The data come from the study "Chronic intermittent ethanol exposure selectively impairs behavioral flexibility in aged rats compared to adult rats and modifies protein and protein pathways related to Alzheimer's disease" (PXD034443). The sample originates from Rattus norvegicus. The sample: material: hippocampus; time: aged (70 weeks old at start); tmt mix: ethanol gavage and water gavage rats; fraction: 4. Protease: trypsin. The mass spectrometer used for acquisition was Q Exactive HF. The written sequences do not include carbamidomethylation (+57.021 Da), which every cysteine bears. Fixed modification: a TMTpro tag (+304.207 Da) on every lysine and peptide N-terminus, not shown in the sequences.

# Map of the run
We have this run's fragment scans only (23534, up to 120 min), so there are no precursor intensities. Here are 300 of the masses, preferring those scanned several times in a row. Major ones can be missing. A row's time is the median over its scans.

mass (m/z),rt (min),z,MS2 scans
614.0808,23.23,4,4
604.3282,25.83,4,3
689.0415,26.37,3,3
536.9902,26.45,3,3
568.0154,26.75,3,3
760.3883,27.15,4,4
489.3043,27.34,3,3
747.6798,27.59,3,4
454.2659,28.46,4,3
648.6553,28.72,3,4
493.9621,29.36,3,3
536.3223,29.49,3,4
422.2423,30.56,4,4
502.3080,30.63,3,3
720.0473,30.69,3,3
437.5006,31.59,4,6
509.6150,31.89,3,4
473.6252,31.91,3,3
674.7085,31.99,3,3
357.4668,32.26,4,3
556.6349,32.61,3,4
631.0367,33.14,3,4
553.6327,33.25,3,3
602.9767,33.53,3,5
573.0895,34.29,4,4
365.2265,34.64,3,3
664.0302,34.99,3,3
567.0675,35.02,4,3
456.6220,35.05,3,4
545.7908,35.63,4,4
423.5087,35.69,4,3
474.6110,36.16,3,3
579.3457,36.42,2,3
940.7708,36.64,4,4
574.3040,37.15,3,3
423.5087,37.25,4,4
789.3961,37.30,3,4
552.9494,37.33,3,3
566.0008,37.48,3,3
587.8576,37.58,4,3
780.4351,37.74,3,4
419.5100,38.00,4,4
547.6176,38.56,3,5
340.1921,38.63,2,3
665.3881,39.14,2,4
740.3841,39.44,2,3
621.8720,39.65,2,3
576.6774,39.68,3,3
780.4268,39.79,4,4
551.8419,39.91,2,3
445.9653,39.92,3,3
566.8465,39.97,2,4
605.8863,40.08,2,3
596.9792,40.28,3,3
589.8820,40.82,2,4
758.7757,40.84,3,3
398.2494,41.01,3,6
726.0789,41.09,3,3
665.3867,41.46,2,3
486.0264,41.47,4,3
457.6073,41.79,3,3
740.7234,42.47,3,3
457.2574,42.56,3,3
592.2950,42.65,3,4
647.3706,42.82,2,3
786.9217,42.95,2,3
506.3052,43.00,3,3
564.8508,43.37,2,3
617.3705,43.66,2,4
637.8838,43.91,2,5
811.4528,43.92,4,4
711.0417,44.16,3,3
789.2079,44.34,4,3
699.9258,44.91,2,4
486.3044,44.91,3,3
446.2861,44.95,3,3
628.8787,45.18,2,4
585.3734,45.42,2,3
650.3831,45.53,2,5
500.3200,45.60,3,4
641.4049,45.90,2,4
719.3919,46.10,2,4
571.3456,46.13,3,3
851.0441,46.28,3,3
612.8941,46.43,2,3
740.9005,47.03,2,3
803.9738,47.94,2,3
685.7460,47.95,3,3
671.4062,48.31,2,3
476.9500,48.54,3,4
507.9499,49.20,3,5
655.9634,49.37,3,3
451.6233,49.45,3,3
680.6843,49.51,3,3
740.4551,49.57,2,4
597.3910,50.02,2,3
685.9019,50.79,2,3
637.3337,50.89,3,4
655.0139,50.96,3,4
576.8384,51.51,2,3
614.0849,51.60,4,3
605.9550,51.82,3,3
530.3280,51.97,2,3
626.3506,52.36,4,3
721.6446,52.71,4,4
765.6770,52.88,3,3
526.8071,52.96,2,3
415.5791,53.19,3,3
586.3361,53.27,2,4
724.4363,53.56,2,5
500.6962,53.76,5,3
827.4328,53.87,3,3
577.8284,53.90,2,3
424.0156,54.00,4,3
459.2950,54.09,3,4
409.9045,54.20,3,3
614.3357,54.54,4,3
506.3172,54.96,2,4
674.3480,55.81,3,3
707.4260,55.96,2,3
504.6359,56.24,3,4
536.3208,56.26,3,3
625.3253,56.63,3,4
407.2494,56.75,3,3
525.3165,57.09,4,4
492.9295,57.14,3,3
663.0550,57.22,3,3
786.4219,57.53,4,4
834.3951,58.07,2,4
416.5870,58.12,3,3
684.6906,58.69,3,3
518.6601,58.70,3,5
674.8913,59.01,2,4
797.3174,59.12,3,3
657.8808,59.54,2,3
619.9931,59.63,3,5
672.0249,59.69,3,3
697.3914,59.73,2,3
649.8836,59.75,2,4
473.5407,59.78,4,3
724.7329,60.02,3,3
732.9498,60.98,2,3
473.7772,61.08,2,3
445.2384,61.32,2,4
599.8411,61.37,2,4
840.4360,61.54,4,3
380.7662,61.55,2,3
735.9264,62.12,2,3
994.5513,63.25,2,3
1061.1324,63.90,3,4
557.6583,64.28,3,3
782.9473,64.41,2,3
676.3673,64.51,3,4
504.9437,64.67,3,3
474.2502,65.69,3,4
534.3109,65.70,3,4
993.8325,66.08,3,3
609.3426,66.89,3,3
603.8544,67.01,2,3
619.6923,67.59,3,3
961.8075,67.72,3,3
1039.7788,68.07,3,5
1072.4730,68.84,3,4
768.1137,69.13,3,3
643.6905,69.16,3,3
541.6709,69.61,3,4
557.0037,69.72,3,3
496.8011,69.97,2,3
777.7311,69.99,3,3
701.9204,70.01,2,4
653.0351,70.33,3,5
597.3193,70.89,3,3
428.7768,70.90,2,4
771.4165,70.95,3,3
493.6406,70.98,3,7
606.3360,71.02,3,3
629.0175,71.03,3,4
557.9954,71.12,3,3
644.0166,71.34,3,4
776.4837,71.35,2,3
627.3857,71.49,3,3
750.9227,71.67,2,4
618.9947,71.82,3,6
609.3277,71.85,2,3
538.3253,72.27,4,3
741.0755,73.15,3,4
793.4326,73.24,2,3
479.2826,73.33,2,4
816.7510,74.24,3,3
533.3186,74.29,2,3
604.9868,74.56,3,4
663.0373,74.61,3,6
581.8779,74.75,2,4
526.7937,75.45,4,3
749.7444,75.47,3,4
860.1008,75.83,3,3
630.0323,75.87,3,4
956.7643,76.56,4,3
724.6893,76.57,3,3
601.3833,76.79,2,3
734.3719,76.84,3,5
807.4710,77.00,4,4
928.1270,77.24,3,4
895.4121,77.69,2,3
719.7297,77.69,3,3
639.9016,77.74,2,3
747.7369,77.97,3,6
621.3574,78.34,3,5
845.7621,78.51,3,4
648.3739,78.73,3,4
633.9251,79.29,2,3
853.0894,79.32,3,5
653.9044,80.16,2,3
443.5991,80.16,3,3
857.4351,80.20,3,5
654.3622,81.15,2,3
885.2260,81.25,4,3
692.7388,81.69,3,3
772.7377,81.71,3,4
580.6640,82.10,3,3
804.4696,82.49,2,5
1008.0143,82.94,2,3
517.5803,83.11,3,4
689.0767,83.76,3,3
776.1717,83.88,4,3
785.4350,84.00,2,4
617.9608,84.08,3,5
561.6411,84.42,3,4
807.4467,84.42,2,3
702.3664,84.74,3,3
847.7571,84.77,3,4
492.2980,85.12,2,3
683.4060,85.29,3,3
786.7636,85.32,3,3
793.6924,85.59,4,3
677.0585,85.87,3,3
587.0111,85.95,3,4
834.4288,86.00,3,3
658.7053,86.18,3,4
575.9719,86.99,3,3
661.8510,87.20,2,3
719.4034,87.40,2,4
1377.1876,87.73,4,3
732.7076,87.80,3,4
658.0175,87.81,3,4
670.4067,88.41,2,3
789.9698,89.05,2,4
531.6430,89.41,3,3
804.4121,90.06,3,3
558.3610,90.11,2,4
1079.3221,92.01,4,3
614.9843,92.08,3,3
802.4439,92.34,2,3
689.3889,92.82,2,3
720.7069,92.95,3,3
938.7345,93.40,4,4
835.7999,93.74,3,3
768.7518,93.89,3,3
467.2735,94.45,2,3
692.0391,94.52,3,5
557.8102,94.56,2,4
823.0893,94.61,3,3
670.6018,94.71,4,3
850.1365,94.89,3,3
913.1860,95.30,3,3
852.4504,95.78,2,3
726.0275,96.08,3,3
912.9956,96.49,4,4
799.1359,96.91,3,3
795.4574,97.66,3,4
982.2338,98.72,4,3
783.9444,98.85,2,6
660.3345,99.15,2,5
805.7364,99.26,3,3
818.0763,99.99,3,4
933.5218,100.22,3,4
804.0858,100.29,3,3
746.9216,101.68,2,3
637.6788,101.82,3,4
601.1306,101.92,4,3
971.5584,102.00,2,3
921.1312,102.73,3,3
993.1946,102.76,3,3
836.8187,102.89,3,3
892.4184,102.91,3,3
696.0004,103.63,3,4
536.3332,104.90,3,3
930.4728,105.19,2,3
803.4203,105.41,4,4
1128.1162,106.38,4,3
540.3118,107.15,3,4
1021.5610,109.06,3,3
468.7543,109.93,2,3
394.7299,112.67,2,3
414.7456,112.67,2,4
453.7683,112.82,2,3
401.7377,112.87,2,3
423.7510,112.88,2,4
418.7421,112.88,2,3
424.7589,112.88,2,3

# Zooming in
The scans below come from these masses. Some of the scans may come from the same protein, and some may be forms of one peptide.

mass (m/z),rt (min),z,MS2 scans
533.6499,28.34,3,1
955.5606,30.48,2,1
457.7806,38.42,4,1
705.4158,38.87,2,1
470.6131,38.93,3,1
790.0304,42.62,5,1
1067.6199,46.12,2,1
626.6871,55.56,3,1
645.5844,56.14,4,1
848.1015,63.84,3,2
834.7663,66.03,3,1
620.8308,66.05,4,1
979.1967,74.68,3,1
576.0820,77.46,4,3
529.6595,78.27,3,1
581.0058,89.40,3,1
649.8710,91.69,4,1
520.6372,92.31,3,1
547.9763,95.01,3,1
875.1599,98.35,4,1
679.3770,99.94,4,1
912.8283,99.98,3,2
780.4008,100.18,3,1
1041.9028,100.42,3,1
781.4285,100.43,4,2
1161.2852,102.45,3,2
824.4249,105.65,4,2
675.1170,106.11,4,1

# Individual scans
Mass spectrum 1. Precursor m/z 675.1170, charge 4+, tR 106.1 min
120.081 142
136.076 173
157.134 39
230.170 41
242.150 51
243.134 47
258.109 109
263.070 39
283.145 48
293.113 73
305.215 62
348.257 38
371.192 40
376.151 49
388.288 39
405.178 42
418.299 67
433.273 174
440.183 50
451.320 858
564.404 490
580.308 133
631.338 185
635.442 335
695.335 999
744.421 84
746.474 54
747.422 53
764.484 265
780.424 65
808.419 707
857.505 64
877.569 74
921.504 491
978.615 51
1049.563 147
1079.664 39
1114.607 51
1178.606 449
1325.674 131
ID: QM[Oxidation]DLLQEFYETTLEALK isolated at M+1 99%
Source protein: COP9 signalosome complex subunit 2 (Cops2, P61203)
Peak assignments: 695.335 b3 | 451.320 y1 | 808.419 b4 | 921.504 b5 | 564.404 y2 | 1178.606 b7 | 635.442 y3 | 764.484 y4 | 631.338 b3-CH4SO | 433.273 b1 | 136.076 imm. Y | 1049.563 b6 | 120.081 imm. F | 580.308 b2 | 1325.674 b8 | 258.109 int. QE | 744.421 b4-CH4SO | 877.569 y5 | 293.113 int. YE | 780.424 a4 | 857.505 b5-CH4SO | 305.215 whole tag | 746.474 y4-H2O | 1114.607 b7-CH4SO | 242.150 int. LQ | 978.615 y6 | 440.183 int. EFY | 376.151 int. M[Oxidation]DL | 243.134 int. LE | 405.178 int. QEF | 371.192 int. LQE | 1079.664 y7 | 263.070 int. M[Oxidation]D

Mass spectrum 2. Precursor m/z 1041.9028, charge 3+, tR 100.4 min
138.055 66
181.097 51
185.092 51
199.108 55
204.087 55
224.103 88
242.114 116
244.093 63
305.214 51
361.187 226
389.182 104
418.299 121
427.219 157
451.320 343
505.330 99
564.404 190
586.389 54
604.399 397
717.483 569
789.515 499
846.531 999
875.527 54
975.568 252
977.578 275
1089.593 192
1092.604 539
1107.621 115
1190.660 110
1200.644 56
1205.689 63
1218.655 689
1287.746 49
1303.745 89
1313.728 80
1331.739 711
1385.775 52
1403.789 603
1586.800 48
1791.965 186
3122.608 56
ID: LSVLEEDQLPSGFPTIDMGPQLK isolated at M+1 99%
Source protein: Receptor-type tyrosine-protein phosphatase F (Ptprf, Q64604)
Peak assignments: 846.531 b5 | 1331.739 b9 | 1218.655 b8 | 1403.789 y10 | 717.483 b4 | 1092.604 y7 | 789.515 y4 | 604.399 b3 | 451.320 y1 | 977.578 y6 | 975.568 b6 | 564.404 y2 | 1791.965 y14 | 427.219 int. PTID | 418.299 b1 | 242.114 int. PSG | 1190.660 a8 | 389.182 int. PSGF | 505.330 b2 | 1303.745 a9 | 224.103 int. PSG-H2O | 1313.728 b9-H2O | 1205.689 y8 | 244.093 int. DQ | 1200.644 b8-H2O | 199.108 int. PT | 586.389 b3-H2O | 1385.775 y10-H2O | 181.097 int. PT-H2O | 185.092 int. PS | 305.214 whole tag

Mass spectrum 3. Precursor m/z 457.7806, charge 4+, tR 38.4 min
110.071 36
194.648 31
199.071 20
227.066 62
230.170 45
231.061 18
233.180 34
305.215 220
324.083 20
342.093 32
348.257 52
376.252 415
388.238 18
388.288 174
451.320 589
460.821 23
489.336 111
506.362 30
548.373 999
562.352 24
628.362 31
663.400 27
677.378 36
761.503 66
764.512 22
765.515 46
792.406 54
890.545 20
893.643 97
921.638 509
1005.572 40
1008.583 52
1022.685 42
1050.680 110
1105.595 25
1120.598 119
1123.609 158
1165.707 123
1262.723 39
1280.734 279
ID: ALKEDDPK 99%
Source protein: COP9 signalosome complex subunit 2 (Cops2, P61203)
Peak assignments: 548.373 y2 | 451.320 y1 | 921.638 b3 | 376.252 b1 | 1280.734 b6 | 305.215 whole tag | 1165.707 b5 | 489.336 b2 | 1050.680 b4 | 893.643 a3 | 792.406 int. KEDD | 348.257 a1 | 1022.685 a4 | 1262.723 b6-H2O | 677.378 int. KED | 663.400 y3 | 562.352 int. KE | 231.061 int. DD

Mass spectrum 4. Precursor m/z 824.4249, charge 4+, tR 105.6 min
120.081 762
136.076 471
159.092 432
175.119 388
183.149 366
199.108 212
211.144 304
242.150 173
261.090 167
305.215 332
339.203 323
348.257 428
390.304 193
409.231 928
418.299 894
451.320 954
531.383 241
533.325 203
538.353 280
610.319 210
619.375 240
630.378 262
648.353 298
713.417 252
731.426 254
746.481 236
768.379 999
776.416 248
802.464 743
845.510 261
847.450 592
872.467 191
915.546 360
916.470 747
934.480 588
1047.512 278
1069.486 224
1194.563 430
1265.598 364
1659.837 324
ID: LPDTALPTLQN[Deamidated]GAAVMDLVWDPFDPHR 85%; else LPDTALPTLQ[Deamidated]NGAAVMDLVWDPFDPHR 5%
Source protein: Coronin-7 (Coro7, O35828)
Peak assignments for the first candidate: 768.379 y6 | 409.231 y3 | 418.299 b1 | 120.081 imm. F | 802.464 b5 | 159.092 imm. W | 175.119 y1 | 183.149 int. LP-CO | 915.546 b6 | 305.215 whole tag | 211.144 int. LP | 630.378 b3 | 731.426 b4 | 713.417 b4-H2O | 1069.486 y8 | 199.108 int. PT | 390.304 a1 | 242.150 int. LQ

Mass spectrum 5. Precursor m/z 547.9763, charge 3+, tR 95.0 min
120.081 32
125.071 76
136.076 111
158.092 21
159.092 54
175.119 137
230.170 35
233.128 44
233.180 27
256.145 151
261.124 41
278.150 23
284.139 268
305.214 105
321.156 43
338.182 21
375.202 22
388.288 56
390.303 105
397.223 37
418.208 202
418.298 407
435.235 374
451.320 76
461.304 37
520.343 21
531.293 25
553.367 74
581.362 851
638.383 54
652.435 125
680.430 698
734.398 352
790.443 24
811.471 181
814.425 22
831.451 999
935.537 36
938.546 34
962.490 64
ID: IYVMPWIPYR 99%
Source protein: Adhesion G protein-coupled receptor L1 (Adgrl1, O88917)
Peak assignments: 831.451 y6 | 581.362 b2 | 680.430 b3 | 418.298 b1 | 435.235 y3 | 734.398 y5 | 284.139 int. PW | 418.208 y3-NH3 | 811.471 b4 | 256.145 int. PW-CO | 175.119 y1 | 652.435 a3 | 136.076 imm. Y | 390.303 a1 | 305.214 whole tag | 553.367 a2 | 962.490 y7 | 159.092 imm. W | 233.128 int. PY-CO | 321.156 y2-NH3 | 261.124 int. PY | 397.223 int. PWI | 814.425 y6-NH3 | 338.182 y2 | 158.092 y1-NH3

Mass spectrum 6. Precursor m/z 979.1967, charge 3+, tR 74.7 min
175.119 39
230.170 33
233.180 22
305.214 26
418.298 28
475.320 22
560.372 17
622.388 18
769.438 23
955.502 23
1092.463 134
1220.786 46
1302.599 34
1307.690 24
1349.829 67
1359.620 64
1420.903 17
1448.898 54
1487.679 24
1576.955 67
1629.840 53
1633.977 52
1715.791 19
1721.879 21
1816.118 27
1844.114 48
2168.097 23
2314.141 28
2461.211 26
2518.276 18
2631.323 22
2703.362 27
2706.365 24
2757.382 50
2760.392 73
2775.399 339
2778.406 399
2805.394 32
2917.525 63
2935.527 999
ID: LAALKDEVQGPIPSTQEMEDR 90%
Source protein: Zinc finger FYVE-type containing 19 (Zfyve19, A0A8I6GL48)
Peak assignments: 1092.463 y9 | 1576.955 b9 | 1349.829 b7 | 1359.620 y12 | 1448.898 b8 | 1633.977 b10 | 1844.114 b12 | 1220.786 b6 | 175.119 y1 | 1302.599 y11 | 418.298 b1 | 1816.118 a12 | 305.214 whole tag | 1487.679 y13 | 1715.791 y15 | 2518.276 y20 | 560.372 b3 | 1420.903 a8

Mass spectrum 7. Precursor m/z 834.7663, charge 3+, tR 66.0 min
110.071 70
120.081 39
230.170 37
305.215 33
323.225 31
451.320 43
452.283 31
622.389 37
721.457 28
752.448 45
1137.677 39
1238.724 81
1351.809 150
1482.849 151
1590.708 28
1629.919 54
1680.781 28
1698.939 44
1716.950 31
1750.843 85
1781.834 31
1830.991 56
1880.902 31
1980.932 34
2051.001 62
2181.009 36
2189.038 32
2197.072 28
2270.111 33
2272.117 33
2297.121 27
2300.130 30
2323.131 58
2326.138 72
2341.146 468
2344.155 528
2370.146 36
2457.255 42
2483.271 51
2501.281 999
ID: FGIVTSSAGTGTTEDTEAK with a sodium ion in place of a proton (+21.982 Da); the site is not settled 40%
Source protein: SAP domain-containing ribonucleoprotein (Sarnp, Q498U4), if the peptide is right
Peak assignments: 1750.843 b15 | 2051.001 y18 | 752.448 y4 | 451.320 y1 | 120.081 imm. F | 622.389 b3 | 1980.932 b17 | 305.215 whole tag | 1880.902 y16 | 452.283 b1 | 1781.834 y15 | 721.457 b4 | 1680.781 y14

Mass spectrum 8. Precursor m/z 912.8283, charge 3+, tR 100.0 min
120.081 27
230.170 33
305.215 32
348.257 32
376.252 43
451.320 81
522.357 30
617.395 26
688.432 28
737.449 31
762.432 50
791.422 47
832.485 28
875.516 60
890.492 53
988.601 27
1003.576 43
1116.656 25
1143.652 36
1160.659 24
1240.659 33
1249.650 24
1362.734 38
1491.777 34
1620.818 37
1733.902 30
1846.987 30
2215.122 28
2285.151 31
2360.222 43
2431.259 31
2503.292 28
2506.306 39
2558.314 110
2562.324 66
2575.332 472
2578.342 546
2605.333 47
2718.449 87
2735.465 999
ID: no reliable match

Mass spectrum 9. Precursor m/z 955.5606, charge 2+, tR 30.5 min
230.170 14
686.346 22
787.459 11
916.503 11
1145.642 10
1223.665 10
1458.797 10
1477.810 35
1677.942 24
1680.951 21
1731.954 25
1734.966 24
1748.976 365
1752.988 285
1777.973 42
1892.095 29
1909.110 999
ID: KQEESVQK, carrying a sodium ion in place of a proton (+21.982 Da) at an undetermined site 40%
Source protein: ATPase family AAA domain-containing protein 3A (Atad3a, Q3KRE0), if the peptide is right
Peak assignments: 916.503 y5 | 1145.642 b4

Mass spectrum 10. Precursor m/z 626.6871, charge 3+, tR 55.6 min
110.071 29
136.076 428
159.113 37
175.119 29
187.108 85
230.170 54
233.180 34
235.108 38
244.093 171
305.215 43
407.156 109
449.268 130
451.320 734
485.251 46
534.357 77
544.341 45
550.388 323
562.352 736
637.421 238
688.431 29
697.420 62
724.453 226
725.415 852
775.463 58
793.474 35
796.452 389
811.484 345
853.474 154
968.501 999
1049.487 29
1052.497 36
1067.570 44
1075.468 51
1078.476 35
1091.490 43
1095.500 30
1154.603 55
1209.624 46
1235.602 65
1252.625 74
ID: GSIYAGDVSSSVK 99%
Source protein: Adhesion G protein-coupled receptor L1 (Adgrl1, O88917)
Peak assignments: 968.501 b7 | 725.415 b4 | 562.352 b3 | 451.320 y1 | 136.076 imm. Y | 796.452 b5 | 811.484 y5 | 550.388 y2 | 637.421 y3 | 724.453 y4 | 244.093 int. AGD | 853.474 b6 | 449.268 b2 | 407.156 int. YAGD | 187.108 int. VS | 534.357 a3 | 697.420 a4 | 1154.603 b9 | 544.341 b3-H2O | 1067.570 b8 | 305.215 whole tag | 235.108 int. YA | 159.113 int. VS-CO | 793.474 y5-H2O

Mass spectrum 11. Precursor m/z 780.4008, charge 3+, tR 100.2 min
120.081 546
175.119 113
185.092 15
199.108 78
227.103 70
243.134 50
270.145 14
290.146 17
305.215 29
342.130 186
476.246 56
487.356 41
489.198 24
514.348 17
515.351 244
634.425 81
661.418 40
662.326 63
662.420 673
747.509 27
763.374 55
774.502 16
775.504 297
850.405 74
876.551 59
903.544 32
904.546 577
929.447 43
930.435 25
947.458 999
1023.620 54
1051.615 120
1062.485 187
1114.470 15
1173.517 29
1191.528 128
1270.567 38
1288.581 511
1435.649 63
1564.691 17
ID: PLFLEFPEDPSTWSVDR 99%
Source protein: Lysosomal alpha-glucosidase (Gaa, Q6P7A9)
Peak assignments: 947.458 y8 | 662.420 b3 | 904.546 b5 | 120.081 imm. F | 1288.581 y11 | 775.504 b4 | 515.351 b2 | 1062.485 y9 | 342.130 int. PED | 1191.528 y10 | 1051.615 b6 | 175.119 y1 | 634.425 a3 | 199.108 int. PE-CO | 850.405 y7 | 227.103 int. PE | 1435.649 y12 | 662.326 y5 | 876.551 a5 | 476.246 y4 | 763.374 y6 | 1023.620 a6 | 243.134 int. LE | 929.447 y8-H2O | 487.356 a2 | 1270.567 y11-H2O | 1173.517 y10-H2O | 305.215 whole tag | 747.509 a4 | 930.435 y8-NH3 | 489.198 int. FPED | 290.146 y2 | 1564.691 y13 | 185.092 int. PS

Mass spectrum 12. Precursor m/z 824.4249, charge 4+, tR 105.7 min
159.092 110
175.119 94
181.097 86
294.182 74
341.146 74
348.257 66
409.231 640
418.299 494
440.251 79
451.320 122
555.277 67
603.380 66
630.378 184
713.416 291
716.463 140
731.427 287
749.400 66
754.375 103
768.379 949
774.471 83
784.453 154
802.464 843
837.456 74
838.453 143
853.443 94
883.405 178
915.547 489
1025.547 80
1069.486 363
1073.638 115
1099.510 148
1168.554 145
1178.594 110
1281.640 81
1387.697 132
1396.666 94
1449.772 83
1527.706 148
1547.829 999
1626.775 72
The same precursor as scan 4 and at about the same time. The peaks in common include that scan's b3, b4, b5, b6, y1, y3, y6 and y8.
ID: LPDTALPTLQN[Deamidated]GAAVMDLVWDPFDPHR 85%
Source protein: Coronin-7 (Coro7, O35828)
Peak assignments: 768.379 y6 | 802.464 b5 | 409.231 y3 | 418.299 b1 | 915.547 b6 | 1069.486 y8 | 713.416 b4-H2O | 731.427 b4 | 630.378 b3 | 883.405 y7 | 784.453 b5-H2O | 1527.706 y12 | 1168.554 y9 | 159.092 imm. W | 1396.666 y11 | 175.119 y1 | 774.471 a5 | 1281.640 y10 | 440.251 int. PTLQ | 1626.775 y13 | 555.277 int. PTLQN[Deamidated]

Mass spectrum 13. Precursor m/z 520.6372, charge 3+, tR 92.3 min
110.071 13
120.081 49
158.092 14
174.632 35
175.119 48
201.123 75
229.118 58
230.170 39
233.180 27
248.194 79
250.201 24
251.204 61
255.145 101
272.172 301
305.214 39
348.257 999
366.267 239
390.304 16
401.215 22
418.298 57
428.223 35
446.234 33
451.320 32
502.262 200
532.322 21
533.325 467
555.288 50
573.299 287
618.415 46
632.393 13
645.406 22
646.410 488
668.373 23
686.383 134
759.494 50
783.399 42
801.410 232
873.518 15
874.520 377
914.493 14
ID: LDLLDLATEPR 99%
Source protein: Beta-1,4 N-acetylgalactosaminyltransferase 1 (B4galnt1, Q10468)
Peak assignments: 646.410 b3 | 533.325 b2 | 874.520 b5 | 272.172 y2 | 573.299 y5 | 801.410 y7 | 502.262 y4 | 686.383 y6 | 255.145 y2-NH3 | 201.123 int. DL-CO | 229.118 int. DL | 418.298 b1 | 555.288 y5-H2O | 759.494 b4 | 175.119 y1 | 618.415 a3 | 783.399 y7-H2O | 305.214 whole tag | 668.373 y6-H2O | 401.215 y3 | 390.304 a1 | 158.092 y1-NH3 | 914.493 y8

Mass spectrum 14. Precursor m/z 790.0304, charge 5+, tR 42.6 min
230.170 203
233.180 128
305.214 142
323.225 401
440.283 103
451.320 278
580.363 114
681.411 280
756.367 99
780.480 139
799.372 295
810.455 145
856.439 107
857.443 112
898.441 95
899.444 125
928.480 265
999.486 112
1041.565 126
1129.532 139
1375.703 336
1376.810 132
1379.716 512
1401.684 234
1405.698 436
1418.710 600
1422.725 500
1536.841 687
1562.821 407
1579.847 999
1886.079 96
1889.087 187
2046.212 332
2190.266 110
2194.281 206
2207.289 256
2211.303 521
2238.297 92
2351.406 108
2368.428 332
ID: unidentified

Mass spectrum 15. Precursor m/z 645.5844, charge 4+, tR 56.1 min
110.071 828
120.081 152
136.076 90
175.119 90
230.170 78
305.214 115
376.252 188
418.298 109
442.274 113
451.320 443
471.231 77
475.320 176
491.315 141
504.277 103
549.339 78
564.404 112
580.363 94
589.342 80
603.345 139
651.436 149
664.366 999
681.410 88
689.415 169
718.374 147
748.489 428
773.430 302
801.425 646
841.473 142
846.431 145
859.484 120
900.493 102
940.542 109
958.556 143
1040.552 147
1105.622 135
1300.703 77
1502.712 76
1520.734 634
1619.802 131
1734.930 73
ID: no peptide assigned

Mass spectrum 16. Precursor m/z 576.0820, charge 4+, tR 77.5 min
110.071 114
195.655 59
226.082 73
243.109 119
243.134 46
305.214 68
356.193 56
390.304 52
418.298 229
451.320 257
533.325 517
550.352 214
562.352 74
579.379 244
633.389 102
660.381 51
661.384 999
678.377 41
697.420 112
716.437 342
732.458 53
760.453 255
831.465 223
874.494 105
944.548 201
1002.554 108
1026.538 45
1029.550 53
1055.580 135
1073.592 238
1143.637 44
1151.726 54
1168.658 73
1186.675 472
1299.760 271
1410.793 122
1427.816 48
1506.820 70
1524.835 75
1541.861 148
ID: IDQVNQLLELDHQK 99%
Source protein: COP9 signalosome complex subunit 2 (Cops2, P61203)
Peak assignments: 661.384 b3 | 533.325 b2 | 1186.675 y7 | 716.437 y3 | 1299.760 y8 | 451.320 y1 | 760.453 b4 | 579.379 y2 | 1073.592 y6 | 418.298 b1 | 831.465 y4 | 944.548 y5 | 1541.861 y10 | 1055.580 y6-H2O | 1410.793 y9-NH3 | 243.109 int. NQ | 110.071 imm. H | 1002.554 b6 | 874.494 b5 | 633.389 a3 | 1524.835 y10-NH3 | 562.352 y2-NH3 | 1168.658 y7-H2O | 305.214 whole tag | 356.193 int. NQL | 732.458 a4 | 390.304 a1 | 1427.816 y9 | 243.134 int. LE

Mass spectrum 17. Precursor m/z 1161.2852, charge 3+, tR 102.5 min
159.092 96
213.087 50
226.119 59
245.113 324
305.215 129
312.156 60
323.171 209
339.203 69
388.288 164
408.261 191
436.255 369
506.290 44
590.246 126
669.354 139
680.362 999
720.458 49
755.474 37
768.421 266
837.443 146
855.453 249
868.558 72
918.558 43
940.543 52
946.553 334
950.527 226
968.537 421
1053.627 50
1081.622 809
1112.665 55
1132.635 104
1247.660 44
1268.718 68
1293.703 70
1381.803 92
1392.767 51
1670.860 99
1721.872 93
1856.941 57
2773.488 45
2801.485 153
ID: SNYVSLLPDVYDWPESSLKPPQIPE 99%
Source protein: Malic enzyme (Me2, A0A0G2K502)
Peak assignments: 680.362 y6 | 1081.622 b7 | 968.537 b6 | 436.255 int. PPQI | 946.553 int. PESSLK | 245.113 y2 | 768.421 b4 | 855.453 b5 | 950.527 b6-H2O | 323.171 int. PPQ | 837.443 b5-H2O | 669.354 b3 | 305.215 whole tag | 590.246 int. PDVYD | 1670.860 b12 | 159.092 imm. W | 1381.803 y10-H2O | 1293.703 b9 | 339.203 int. PQI | 312.156 int. PDV | 226.119 int. PQ | 1856.941 b13 | 1112.665 y7 | 940.543 a6 | 1392.767 b10 | 1053.627 a7 | 213.087 int. PD | 720.458 int. SSLK | 506.290 b2 | 755.474 int. KPPQ

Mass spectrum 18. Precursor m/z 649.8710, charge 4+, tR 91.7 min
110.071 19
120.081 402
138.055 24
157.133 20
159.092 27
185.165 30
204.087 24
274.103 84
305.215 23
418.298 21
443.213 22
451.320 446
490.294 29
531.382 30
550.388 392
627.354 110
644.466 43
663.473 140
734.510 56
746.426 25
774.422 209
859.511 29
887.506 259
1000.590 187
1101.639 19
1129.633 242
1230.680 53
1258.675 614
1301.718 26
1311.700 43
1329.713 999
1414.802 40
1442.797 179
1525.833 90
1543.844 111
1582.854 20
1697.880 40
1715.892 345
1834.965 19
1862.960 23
ID: GQHFILEEAITGDFALVK 99%
Source protein: Succinyl-CoA:3-ketoacid coenzyme A transferase 1, mitochondrial (Oxct1, B2GV06)
Peak assignments: 1329.713 b9 | 1258.675 b8 | 451.320 y1 | 120.081 imm. F | 550.388 y2 | 1715.892 b13 | 887.506 b5 | 1129.633 b7 | 774.422 b4 | 1000.590 b6 | 1442.797 b10 | 663.473 y3 | 1543.844 b11 | 627.354 b3 | 1525.833 b11-H2O | 274.103 int. TGD | 734.510 y4 | 1230.680 a8 | 1311.700 b9-H2O | 1414.802 a10 | 1697.880 b13-H2O | 859.511 a5 | 490.294 b2 | 1301.718 a9 | 746.426 a4 | 1862.960 b14 | 305.215 whole tag | 443.213 int. LEEA | 1582.854 b12-H2O | 1834.965 a14 | 110.071 imm. H | 1101.639 a7

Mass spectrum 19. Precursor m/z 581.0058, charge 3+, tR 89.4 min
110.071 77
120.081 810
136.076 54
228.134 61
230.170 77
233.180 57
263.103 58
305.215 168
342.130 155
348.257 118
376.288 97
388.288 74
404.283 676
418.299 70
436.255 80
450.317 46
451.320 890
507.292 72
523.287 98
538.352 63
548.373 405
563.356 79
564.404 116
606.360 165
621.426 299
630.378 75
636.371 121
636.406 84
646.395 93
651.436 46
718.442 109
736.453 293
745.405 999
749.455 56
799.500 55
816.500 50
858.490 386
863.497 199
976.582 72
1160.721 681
ID: VPEDLFN[Deamidated]GLK 99%
Source protein: Tetratricopeptide repeat domain 1 (Ttc1, A0ABK0LFF9)
Peak assignments: 745.405 b4 | 451.320 y1 | 120.081 imm. F | 404.283 b1 | 858.490 b5 | 621.426 y3 | 736.453 y4 | 305.215 whole tag | 342.130 int. PED | 564.404 y2 | 718.442 y4-H2O | 376.288 a1 | 630.378 b3 | 263.103 int. FN[Deamidated]

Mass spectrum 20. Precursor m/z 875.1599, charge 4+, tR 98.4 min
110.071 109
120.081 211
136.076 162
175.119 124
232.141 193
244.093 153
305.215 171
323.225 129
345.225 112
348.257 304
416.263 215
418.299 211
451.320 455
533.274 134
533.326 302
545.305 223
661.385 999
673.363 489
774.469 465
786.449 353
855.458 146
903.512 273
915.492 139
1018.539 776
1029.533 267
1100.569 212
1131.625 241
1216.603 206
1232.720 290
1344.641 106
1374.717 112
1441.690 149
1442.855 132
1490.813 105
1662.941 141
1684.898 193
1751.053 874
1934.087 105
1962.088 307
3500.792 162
ID: IDQIEDLQDQLEDM[Oxidation]M[Oxidation]EDANEIQEALGR 99%
Source protein: Charged multivesicular body protein 5 (Chmp5, Q4QQV8)
Peak assignments: 661.385 b3 | 1018.539 b6 | 673.363 y6 | 774.469 b4 | 786.449 y7 | 533.326 b2 | 903.512 b5 | 1029.533 y9 | 1131.625 b7 | 545.305 y5 | 416.263 y4 | 1100.569 y10 | 418.299 b1 | 232.141 y2 | 305.215 whole tag | 244.093 int. DQ | 915.492 y8 | 175.119 y1 | 1374.717 b9 | 345.225 y3 | 1344.641 y12

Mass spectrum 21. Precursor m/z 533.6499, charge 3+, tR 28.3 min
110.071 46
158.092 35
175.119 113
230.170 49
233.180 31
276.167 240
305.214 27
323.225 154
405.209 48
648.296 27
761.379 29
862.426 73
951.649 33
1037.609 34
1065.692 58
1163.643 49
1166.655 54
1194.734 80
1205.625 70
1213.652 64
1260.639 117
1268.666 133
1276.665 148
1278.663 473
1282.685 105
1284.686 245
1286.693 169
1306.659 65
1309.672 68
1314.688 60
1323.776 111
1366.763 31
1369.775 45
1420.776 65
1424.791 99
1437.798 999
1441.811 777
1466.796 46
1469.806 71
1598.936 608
ID: KTLNEETR 90%
Source protein: ATPase family AAA domain-containing protein 3A (Atad3a, Q3KRE0)
Peak assignments: 1598.936 prec | 276.167 y2 | 175.119 y1 | 1323.776 b6 | 1194.734 b5 | 862.426 y7 | 1065.692 b4 | 405.209 y3 | 158.092 y1-NH3 | 951.649 b3 | 761.379 y6 | 648.296 y5 | 305.214 whole tag

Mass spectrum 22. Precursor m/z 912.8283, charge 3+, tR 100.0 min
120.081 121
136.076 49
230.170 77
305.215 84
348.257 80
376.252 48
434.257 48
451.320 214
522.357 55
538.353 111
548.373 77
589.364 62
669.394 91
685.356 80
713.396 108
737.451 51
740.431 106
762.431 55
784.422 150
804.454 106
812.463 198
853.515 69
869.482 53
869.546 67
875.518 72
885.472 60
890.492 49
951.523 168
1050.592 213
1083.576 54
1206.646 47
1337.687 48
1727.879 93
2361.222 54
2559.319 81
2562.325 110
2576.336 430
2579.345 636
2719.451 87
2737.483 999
ID: AQASEVLLEELQQSFSQAK plus a sodium ion in place of a proton (+21.982 Da), site not determined 40%
Source protein: Rab GTPase-binding effector protein 1 (Rabep1, O35550), if the peptide is right
Peak assignments: 451.320 y1 | 120.081 imm. F | 305.215 whole tag | 348.257 a1 | 522.357 y2 | 2361.222 y18 | 737.451 y4 | 890.492 b6 | 376.252 b1

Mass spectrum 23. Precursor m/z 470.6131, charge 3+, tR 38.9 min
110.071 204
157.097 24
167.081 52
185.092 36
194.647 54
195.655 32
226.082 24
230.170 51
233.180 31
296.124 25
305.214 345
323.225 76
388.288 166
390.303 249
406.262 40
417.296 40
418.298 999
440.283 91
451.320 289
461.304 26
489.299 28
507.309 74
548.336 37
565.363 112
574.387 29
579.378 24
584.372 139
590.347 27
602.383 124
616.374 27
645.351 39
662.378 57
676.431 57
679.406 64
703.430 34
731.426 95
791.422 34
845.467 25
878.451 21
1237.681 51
ID: IPSENNK 99%
Source protein: Vesicle-associated membrane protein 7 (Vamp7, Q9JHW5)
Peak assignments: 418.298 b1 | 305.214 whole tag | 451.320 y1 | 390.303 a1 | 584.372 b3-H2O | 602.383 b3 | 565.363 y2 | 731.426 b4 | 679.406 y3 | 662.378 y3-NH3 | 167.081 int. PS-H2O | 548.336 y2-NH3 | 185.092 int. PS | 703.430 a4 | 791.422 y4-NH3 | 574.387 a3 | 845.467 b5 | 157.097 int. PS-CO | 878.451 y5-NH3

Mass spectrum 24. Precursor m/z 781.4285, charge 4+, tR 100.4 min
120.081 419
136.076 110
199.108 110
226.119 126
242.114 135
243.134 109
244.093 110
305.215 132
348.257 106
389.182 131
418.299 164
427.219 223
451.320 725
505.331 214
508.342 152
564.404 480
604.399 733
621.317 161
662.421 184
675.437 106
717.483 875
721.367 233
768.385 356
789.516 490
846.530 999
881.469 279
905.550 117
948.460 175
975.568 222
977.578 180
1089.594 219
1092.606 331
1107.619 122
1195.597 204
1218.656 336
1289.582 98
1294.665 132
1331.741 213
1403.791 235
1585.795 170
ID: LSVLEEDQLPSGFPTIDMGPQLK 99%
Source protein: Receptor-type tyrosine-protein phosphatase F (Ptprf, Q64604)
Peak assignments: 846.530 b5 | 717.483 b4 | 604.399 b3 | 451.320 y1 | 789.516 y4 | 564.404 y2 | 120.081 imm. F | 1218.656 b8 | 1092.606 y7 | 1403.791 y10 | 427.219 int. PTID | 975.568 b6 | 505.331 b2 | 1331.741 b9 | 977.578 y6 | 418.299 b1 | 242.114 int. PSG | 305.215 whole tag | 389.182 int. PSGF | 226.119 int. PQ | 199.108 int. PT | 244.093 int. DQ | 243.134 int. LE | 675.437 y3-NH3

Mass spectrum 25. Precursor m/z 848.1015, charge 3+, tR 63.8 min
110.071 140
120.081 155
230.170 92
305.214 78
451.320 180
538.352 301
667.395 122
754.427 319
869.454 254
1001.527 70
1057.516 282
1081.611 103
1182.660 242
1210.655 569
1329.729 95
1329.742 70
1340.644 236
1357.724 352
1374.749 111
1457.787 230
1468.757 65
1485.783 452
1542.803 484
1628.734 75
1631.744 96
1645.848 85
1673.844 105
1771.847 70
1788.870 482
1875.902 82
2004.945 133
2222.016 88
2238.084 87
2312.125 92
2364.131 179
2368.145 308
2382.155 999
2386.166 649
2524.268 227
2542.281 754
ID: VRPYFNEFQGMDSESK 99%
Source protein: Roundabout guidance receptor 2 (Robo2, A0ABK0LCL0)
Peak assignments: 2542.281 prec | 1210.655 b7 | 1542.803 b10 | 1788.870 b12 | 1485.783 b9 | 1357.724 b8 | 754.427 y4 | 538.352 y2 | 1057.516 y7 | 869.454 y5 | 1182.660 a7 | 1457.787 a9 | 451.320 y1 | 120.081 imm. F | 2004.945 b14 | 667.395 y3 | 1673.844 b11 | 1081.611 b6 | 1329.729 a8 | 1645.848 a11 | 1875.902 b13 | 305.214 whole tag | 1771.847 b12-NH3 | 1468.757 b9-NH3

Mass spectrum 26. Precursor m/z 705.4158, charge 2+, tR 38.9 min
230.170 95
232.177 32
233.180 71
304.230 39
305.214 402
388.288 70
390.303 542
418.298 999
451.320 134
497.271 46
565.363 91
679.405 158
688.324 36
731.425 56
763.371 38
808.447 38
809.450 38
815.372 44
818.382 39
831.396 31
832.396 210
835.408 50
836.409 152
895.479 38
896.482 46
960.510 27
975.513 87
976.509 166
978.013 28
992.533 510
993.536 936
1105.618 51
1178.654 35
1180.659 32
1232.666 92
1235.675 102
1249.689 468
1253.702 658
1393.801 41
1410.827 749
Same neutral mass as scan 23, at another charge and at about the same time. The peaks in common include scan 23's b1, b4, y1, y2 and y3.
ID: IPSENNK 99%
Source protein: Vesicle-associated membrane protein 7 (Vamp7, Q9JHW5)
Peak assignments: 418.298 b1 | 390.303 a1 | 992.533 y6 | 305.214 whole tag | 679.405 y3 | 451.320 y1 | 565.363 y2 | 975.513 y6-NH3 | 731.425 b4 | 809.450 y4 isotope | 895.479 y5 | 808.447 y4

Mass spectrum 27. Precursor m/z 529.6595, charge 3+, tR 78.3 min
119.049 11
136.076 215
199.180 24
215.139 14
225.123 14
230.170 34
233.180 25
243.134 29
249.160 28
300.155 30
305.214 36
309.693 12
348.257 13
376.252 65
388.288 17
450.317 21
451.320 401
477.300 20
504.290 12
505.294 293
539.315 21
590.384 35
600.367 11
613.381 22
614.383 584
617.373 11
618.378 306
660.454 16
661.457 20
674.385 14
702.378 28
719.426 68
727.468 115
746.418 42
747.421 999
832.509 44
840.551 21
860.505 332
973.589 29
ID: AEIELLYK 99%
Source protein: Adhesion G protein-coupled receptor L1 (Adgrl1, O88917)
Peak assignments: 747.421 b4 | 614.383 y2 | 451.320 y1 | 860.505 b5 | 618.378 b3 | 505.294 b2 | 136.076 imm. Y | 727.468 y3 | 719.426 a4 | 376.252 b1 | 832.509 a5 | 305.214 whole tag | 590.384 a3 | 243.134 int. EI | 973.589 b6 | 840.551 y4 | 477.300 a2 | 225.123 int. EI-H2O | 215.139 int. EI-CO | 348.257 a1 | 600.367 b3-H2O

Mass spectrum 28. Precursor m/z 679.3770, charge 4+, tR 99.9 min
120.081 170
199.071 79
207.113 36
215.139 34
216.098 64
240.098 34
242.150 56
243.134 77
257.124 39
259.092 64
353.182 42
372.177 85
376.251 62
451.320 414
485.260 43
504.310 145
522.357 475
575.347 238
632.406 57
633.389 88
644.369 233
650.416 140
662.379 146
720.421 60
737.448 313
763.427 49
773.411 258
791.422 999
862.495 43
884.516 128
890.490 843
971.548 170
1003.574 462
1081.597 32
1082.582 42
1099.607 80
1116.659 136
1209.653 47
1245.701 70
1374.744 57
ID: AQASEVLLEELQQSFSQAK 99%
Source protein: Rab GTPase-binding effector protein 1 (Rabep1, O35550)
Peak assignments: 791.422 b5 | 890.490 b6 | 522.357 y2 | 1003.574 b7 | 451.320 y1 | 737.448 y4 | 773.411 b5-H2O | 575.347 b3 | 644.369 b4-H2O | 120.081 imm. F | 971.548 y6 | 662.379 b4 | 504.310 b2 | 650.416 y3 | 1116.659 b8 | 884.516 y5 | 633.389 y3-NH3 | 372.177 int. LEE | 1099.607 y7 | 243.134 int. LE | 1245.701 b9 | 216.098 int. QS | 259.092 int. EE | 376.251 b1 | 720.421 y4-NH3 | 632.406 y3-H2O | 1374.744 b10 | 242.150 int. LQ | 763.427 a5 | 1209.653 y8-H2O | 862.495 a6 | 485.260 int. LLEE | 1082.582 y7-NH3 | 257.124 int. QQ | 215.139 int. LE-CO | 1081.597 y7-H2O

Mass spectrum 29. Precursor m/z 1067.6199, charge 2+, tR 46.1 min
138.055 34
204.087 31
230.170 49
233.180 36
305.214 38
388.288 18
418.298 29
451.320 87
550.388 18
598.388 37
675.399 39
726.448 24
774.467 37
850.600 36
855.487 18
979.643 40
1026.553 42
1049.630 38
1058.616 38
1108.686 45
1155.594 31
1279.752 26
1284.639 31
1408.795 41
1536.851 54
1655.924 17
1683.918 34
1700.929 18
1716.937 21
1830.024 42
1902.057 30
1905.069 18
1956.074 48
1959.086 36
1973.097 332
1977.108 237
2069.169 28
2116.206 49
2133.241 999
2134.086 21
ID: LKEEGNEQFK 99%
Source protein: Tetratricopeptide repeat domain 1 (Ttc1, A0ABK0LFF9)
Peak assignments: 451.320 y1 | 1536.851 b8 | 1108.686 b4 | 1026.553 y6 | 1408.795 b7 | 979.643 b3 | 305.214 whole tag | 1058.616 prec-H2O++ | 598.388 y2 | 850.600 b2 | 1683.918 b9 | 1155.594 y7 | 1284.639 y8 | 418.298 b1 | 1279.752 b6 | 726.448 y3 | 1716.937 y9 | 855.487 y4 | 1655.924 a9

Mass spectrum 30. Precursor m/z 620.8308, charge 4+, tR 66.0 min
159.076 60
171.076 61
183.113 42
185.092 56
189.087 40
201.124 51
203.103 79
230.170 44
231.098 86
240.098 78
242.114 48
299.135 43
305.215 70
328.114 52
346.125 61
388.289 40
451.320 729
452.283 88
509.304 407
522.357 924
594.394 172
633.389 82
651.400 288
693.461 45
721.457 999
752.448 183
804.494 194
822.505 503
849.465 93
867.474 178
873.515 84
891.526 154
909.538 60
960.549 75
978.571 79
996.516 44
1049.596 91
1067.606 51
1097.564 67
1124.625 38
ID: FGIVTSSAGTGTTEDTEAK 99%
Source protein: SAP domain-containing ribonucleoprotein (Sarnp, Q498U4)
Peak assignments: 721.457 b4 | 522.357 y2 | 451.320 y1 | 822.505 b5 | 509.304 b2 | 651.400 y3 | 804.494 b5-H2O | 752.448 y4 | 867.474 y5 | 594.394 a3 | 891.526 b6-H2O | 849.465 y5-H2O | 1049.596 b8-H2O | 452.283 b1 | 231.098 int. TE | 633.389 y3-H2O | 203.103 int. TT | 305.215 whole tag | 1097.564 y7 | 171.076 int. TS-H2O | 346.125 int. TED | 909.538 b6 | 159.076 int. SA | 185.092 int. TT-H2O | 328.114 int. TED-H2O | 201.124 int. VT | 1067.606 b8 | 693.461 a4 | 996.516 y6 | 183.113 int. VT-H2O | 189.087 int. TS | 1124.625 b9

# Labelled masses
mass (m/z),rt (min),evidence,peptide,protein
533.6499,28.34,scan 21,KTLNEETR,Atad3a
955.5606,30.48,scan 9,"KQEESVQK and a sodium ion in place of a proton (+21.982 Da), position not fixed by the fragments (only a guess)","Atad3a, if the peptide is right"
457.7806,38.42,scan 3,ALKEDDPK,Cops2
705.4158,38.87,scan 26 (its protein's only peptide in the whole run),IPSENNK,Vamp7 (rests on one peptide)
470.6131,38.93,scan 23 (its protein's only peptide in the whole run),IPSENNK,Vamp7 (rests on one peptide)
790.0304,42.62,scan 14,no label,-
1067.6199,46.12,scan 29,LKEEGNEQFK,Ttc1
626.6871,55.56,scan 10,GSIYAGDVSSSVK,Adgrl1
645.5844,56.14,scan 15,no label,-
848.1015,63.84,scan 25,VRPYFNEFQGMDSESK,Robo2
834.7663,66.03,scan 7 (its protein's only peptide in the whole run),"FGIVTSSAGTGTTEDTEAK, carrying a sodium ion in place of a proton (+21.982 Da) at an undetermined site (only a guess)","Sarnp, if the peptide is right (rests on one peptide)"
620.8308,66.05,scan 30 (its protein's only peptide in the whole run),FGIVTSSAGTGTTEDTEAK,Sarnp (rests on one peptide)
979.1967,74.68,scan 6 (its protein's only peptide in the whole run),LAALKDEVQGPIPSTQEMEDR,Zfyve19 (rests on one peptide)
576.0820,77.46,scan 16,IDQVNQLLELDHQK,Cops2
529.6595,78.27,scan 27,AEIELLYK,Adgrl1
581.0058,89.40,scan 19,VPEDLFN[Deamidated]GLK,Ttc1
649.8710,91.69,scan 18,GQHFILEEAITGDFALVK,Oxct1
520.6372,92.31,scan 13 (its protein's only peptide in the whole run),LDLLDLATEPR,B4galnt1 (rests on one peptide)
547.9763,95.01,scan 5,IYVMPWIPYR,Adgrl1
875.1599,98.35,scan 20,IDQIEDLQDQLEDM[Oxidation]M[Oxidation]EDANEIQEALGR,Chmp5
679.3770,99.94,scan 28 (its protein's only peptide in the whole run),AQASEVLLEELQQSFSQAK,Rabep1 (rests on one peptide)
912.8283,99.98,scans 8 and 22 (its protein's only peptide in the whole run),"AQASEVLLEELQQSFSQAK, carrying a sodium ion in place of a proton (+21.982 Da) at an undetermined site (only a guess)","Rabep1, if the peptide is right (rests on one peptide)"
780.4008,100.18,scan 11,PLFLEFPEDPSTWSVDR,Gaa
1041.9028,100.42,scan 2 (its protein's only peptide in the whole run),LSVLEEDQLPSGFPTIDMGPQLK isolated at M+1,Ptprf (rests on one peptide)
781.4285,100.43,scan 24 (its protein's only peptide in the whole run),LSVLEEDQLPSGFPTIDMGPQLK,Ptprf (rests on one peptide)
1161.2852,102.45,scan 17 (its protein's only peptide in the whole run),SNYVSLLPDVYDWPESSLKPPQIPE,Me2 (rests on one peptide)
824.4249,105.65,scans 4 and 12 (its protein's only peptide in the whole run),LPDTALPTLQN[Deamidated]GAAVMDLVWDPFDPHR,Coro7 (rests on one peptide)
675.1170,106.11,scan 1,QM[Oxidation]DLLQEFYETTLEALK isolated at M+1,Cops2

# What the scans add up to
- Scans 1, 3 and 16: 3 peptides of COP9 signalosome complex subunit 2 (Cops2, P61203). These scans cover residues 41-48, 124-140 and 402-415 of its 443 residues.
- Scans 5, 10 and 27: 3 peptides of Adhesion G protein-coupled receptor L1 (Adgrl1, O88917). These scans cover residues 174-183, 563-575 and 1372-1379 of its 1515 residues.
- Scans 19 and 29: 2 peptides of Tetratricopeptide repeat domain 1 (Ttc1, A0ABK0LFF9). These scans cover residues 10-19 and 119-128 of its 323 residues.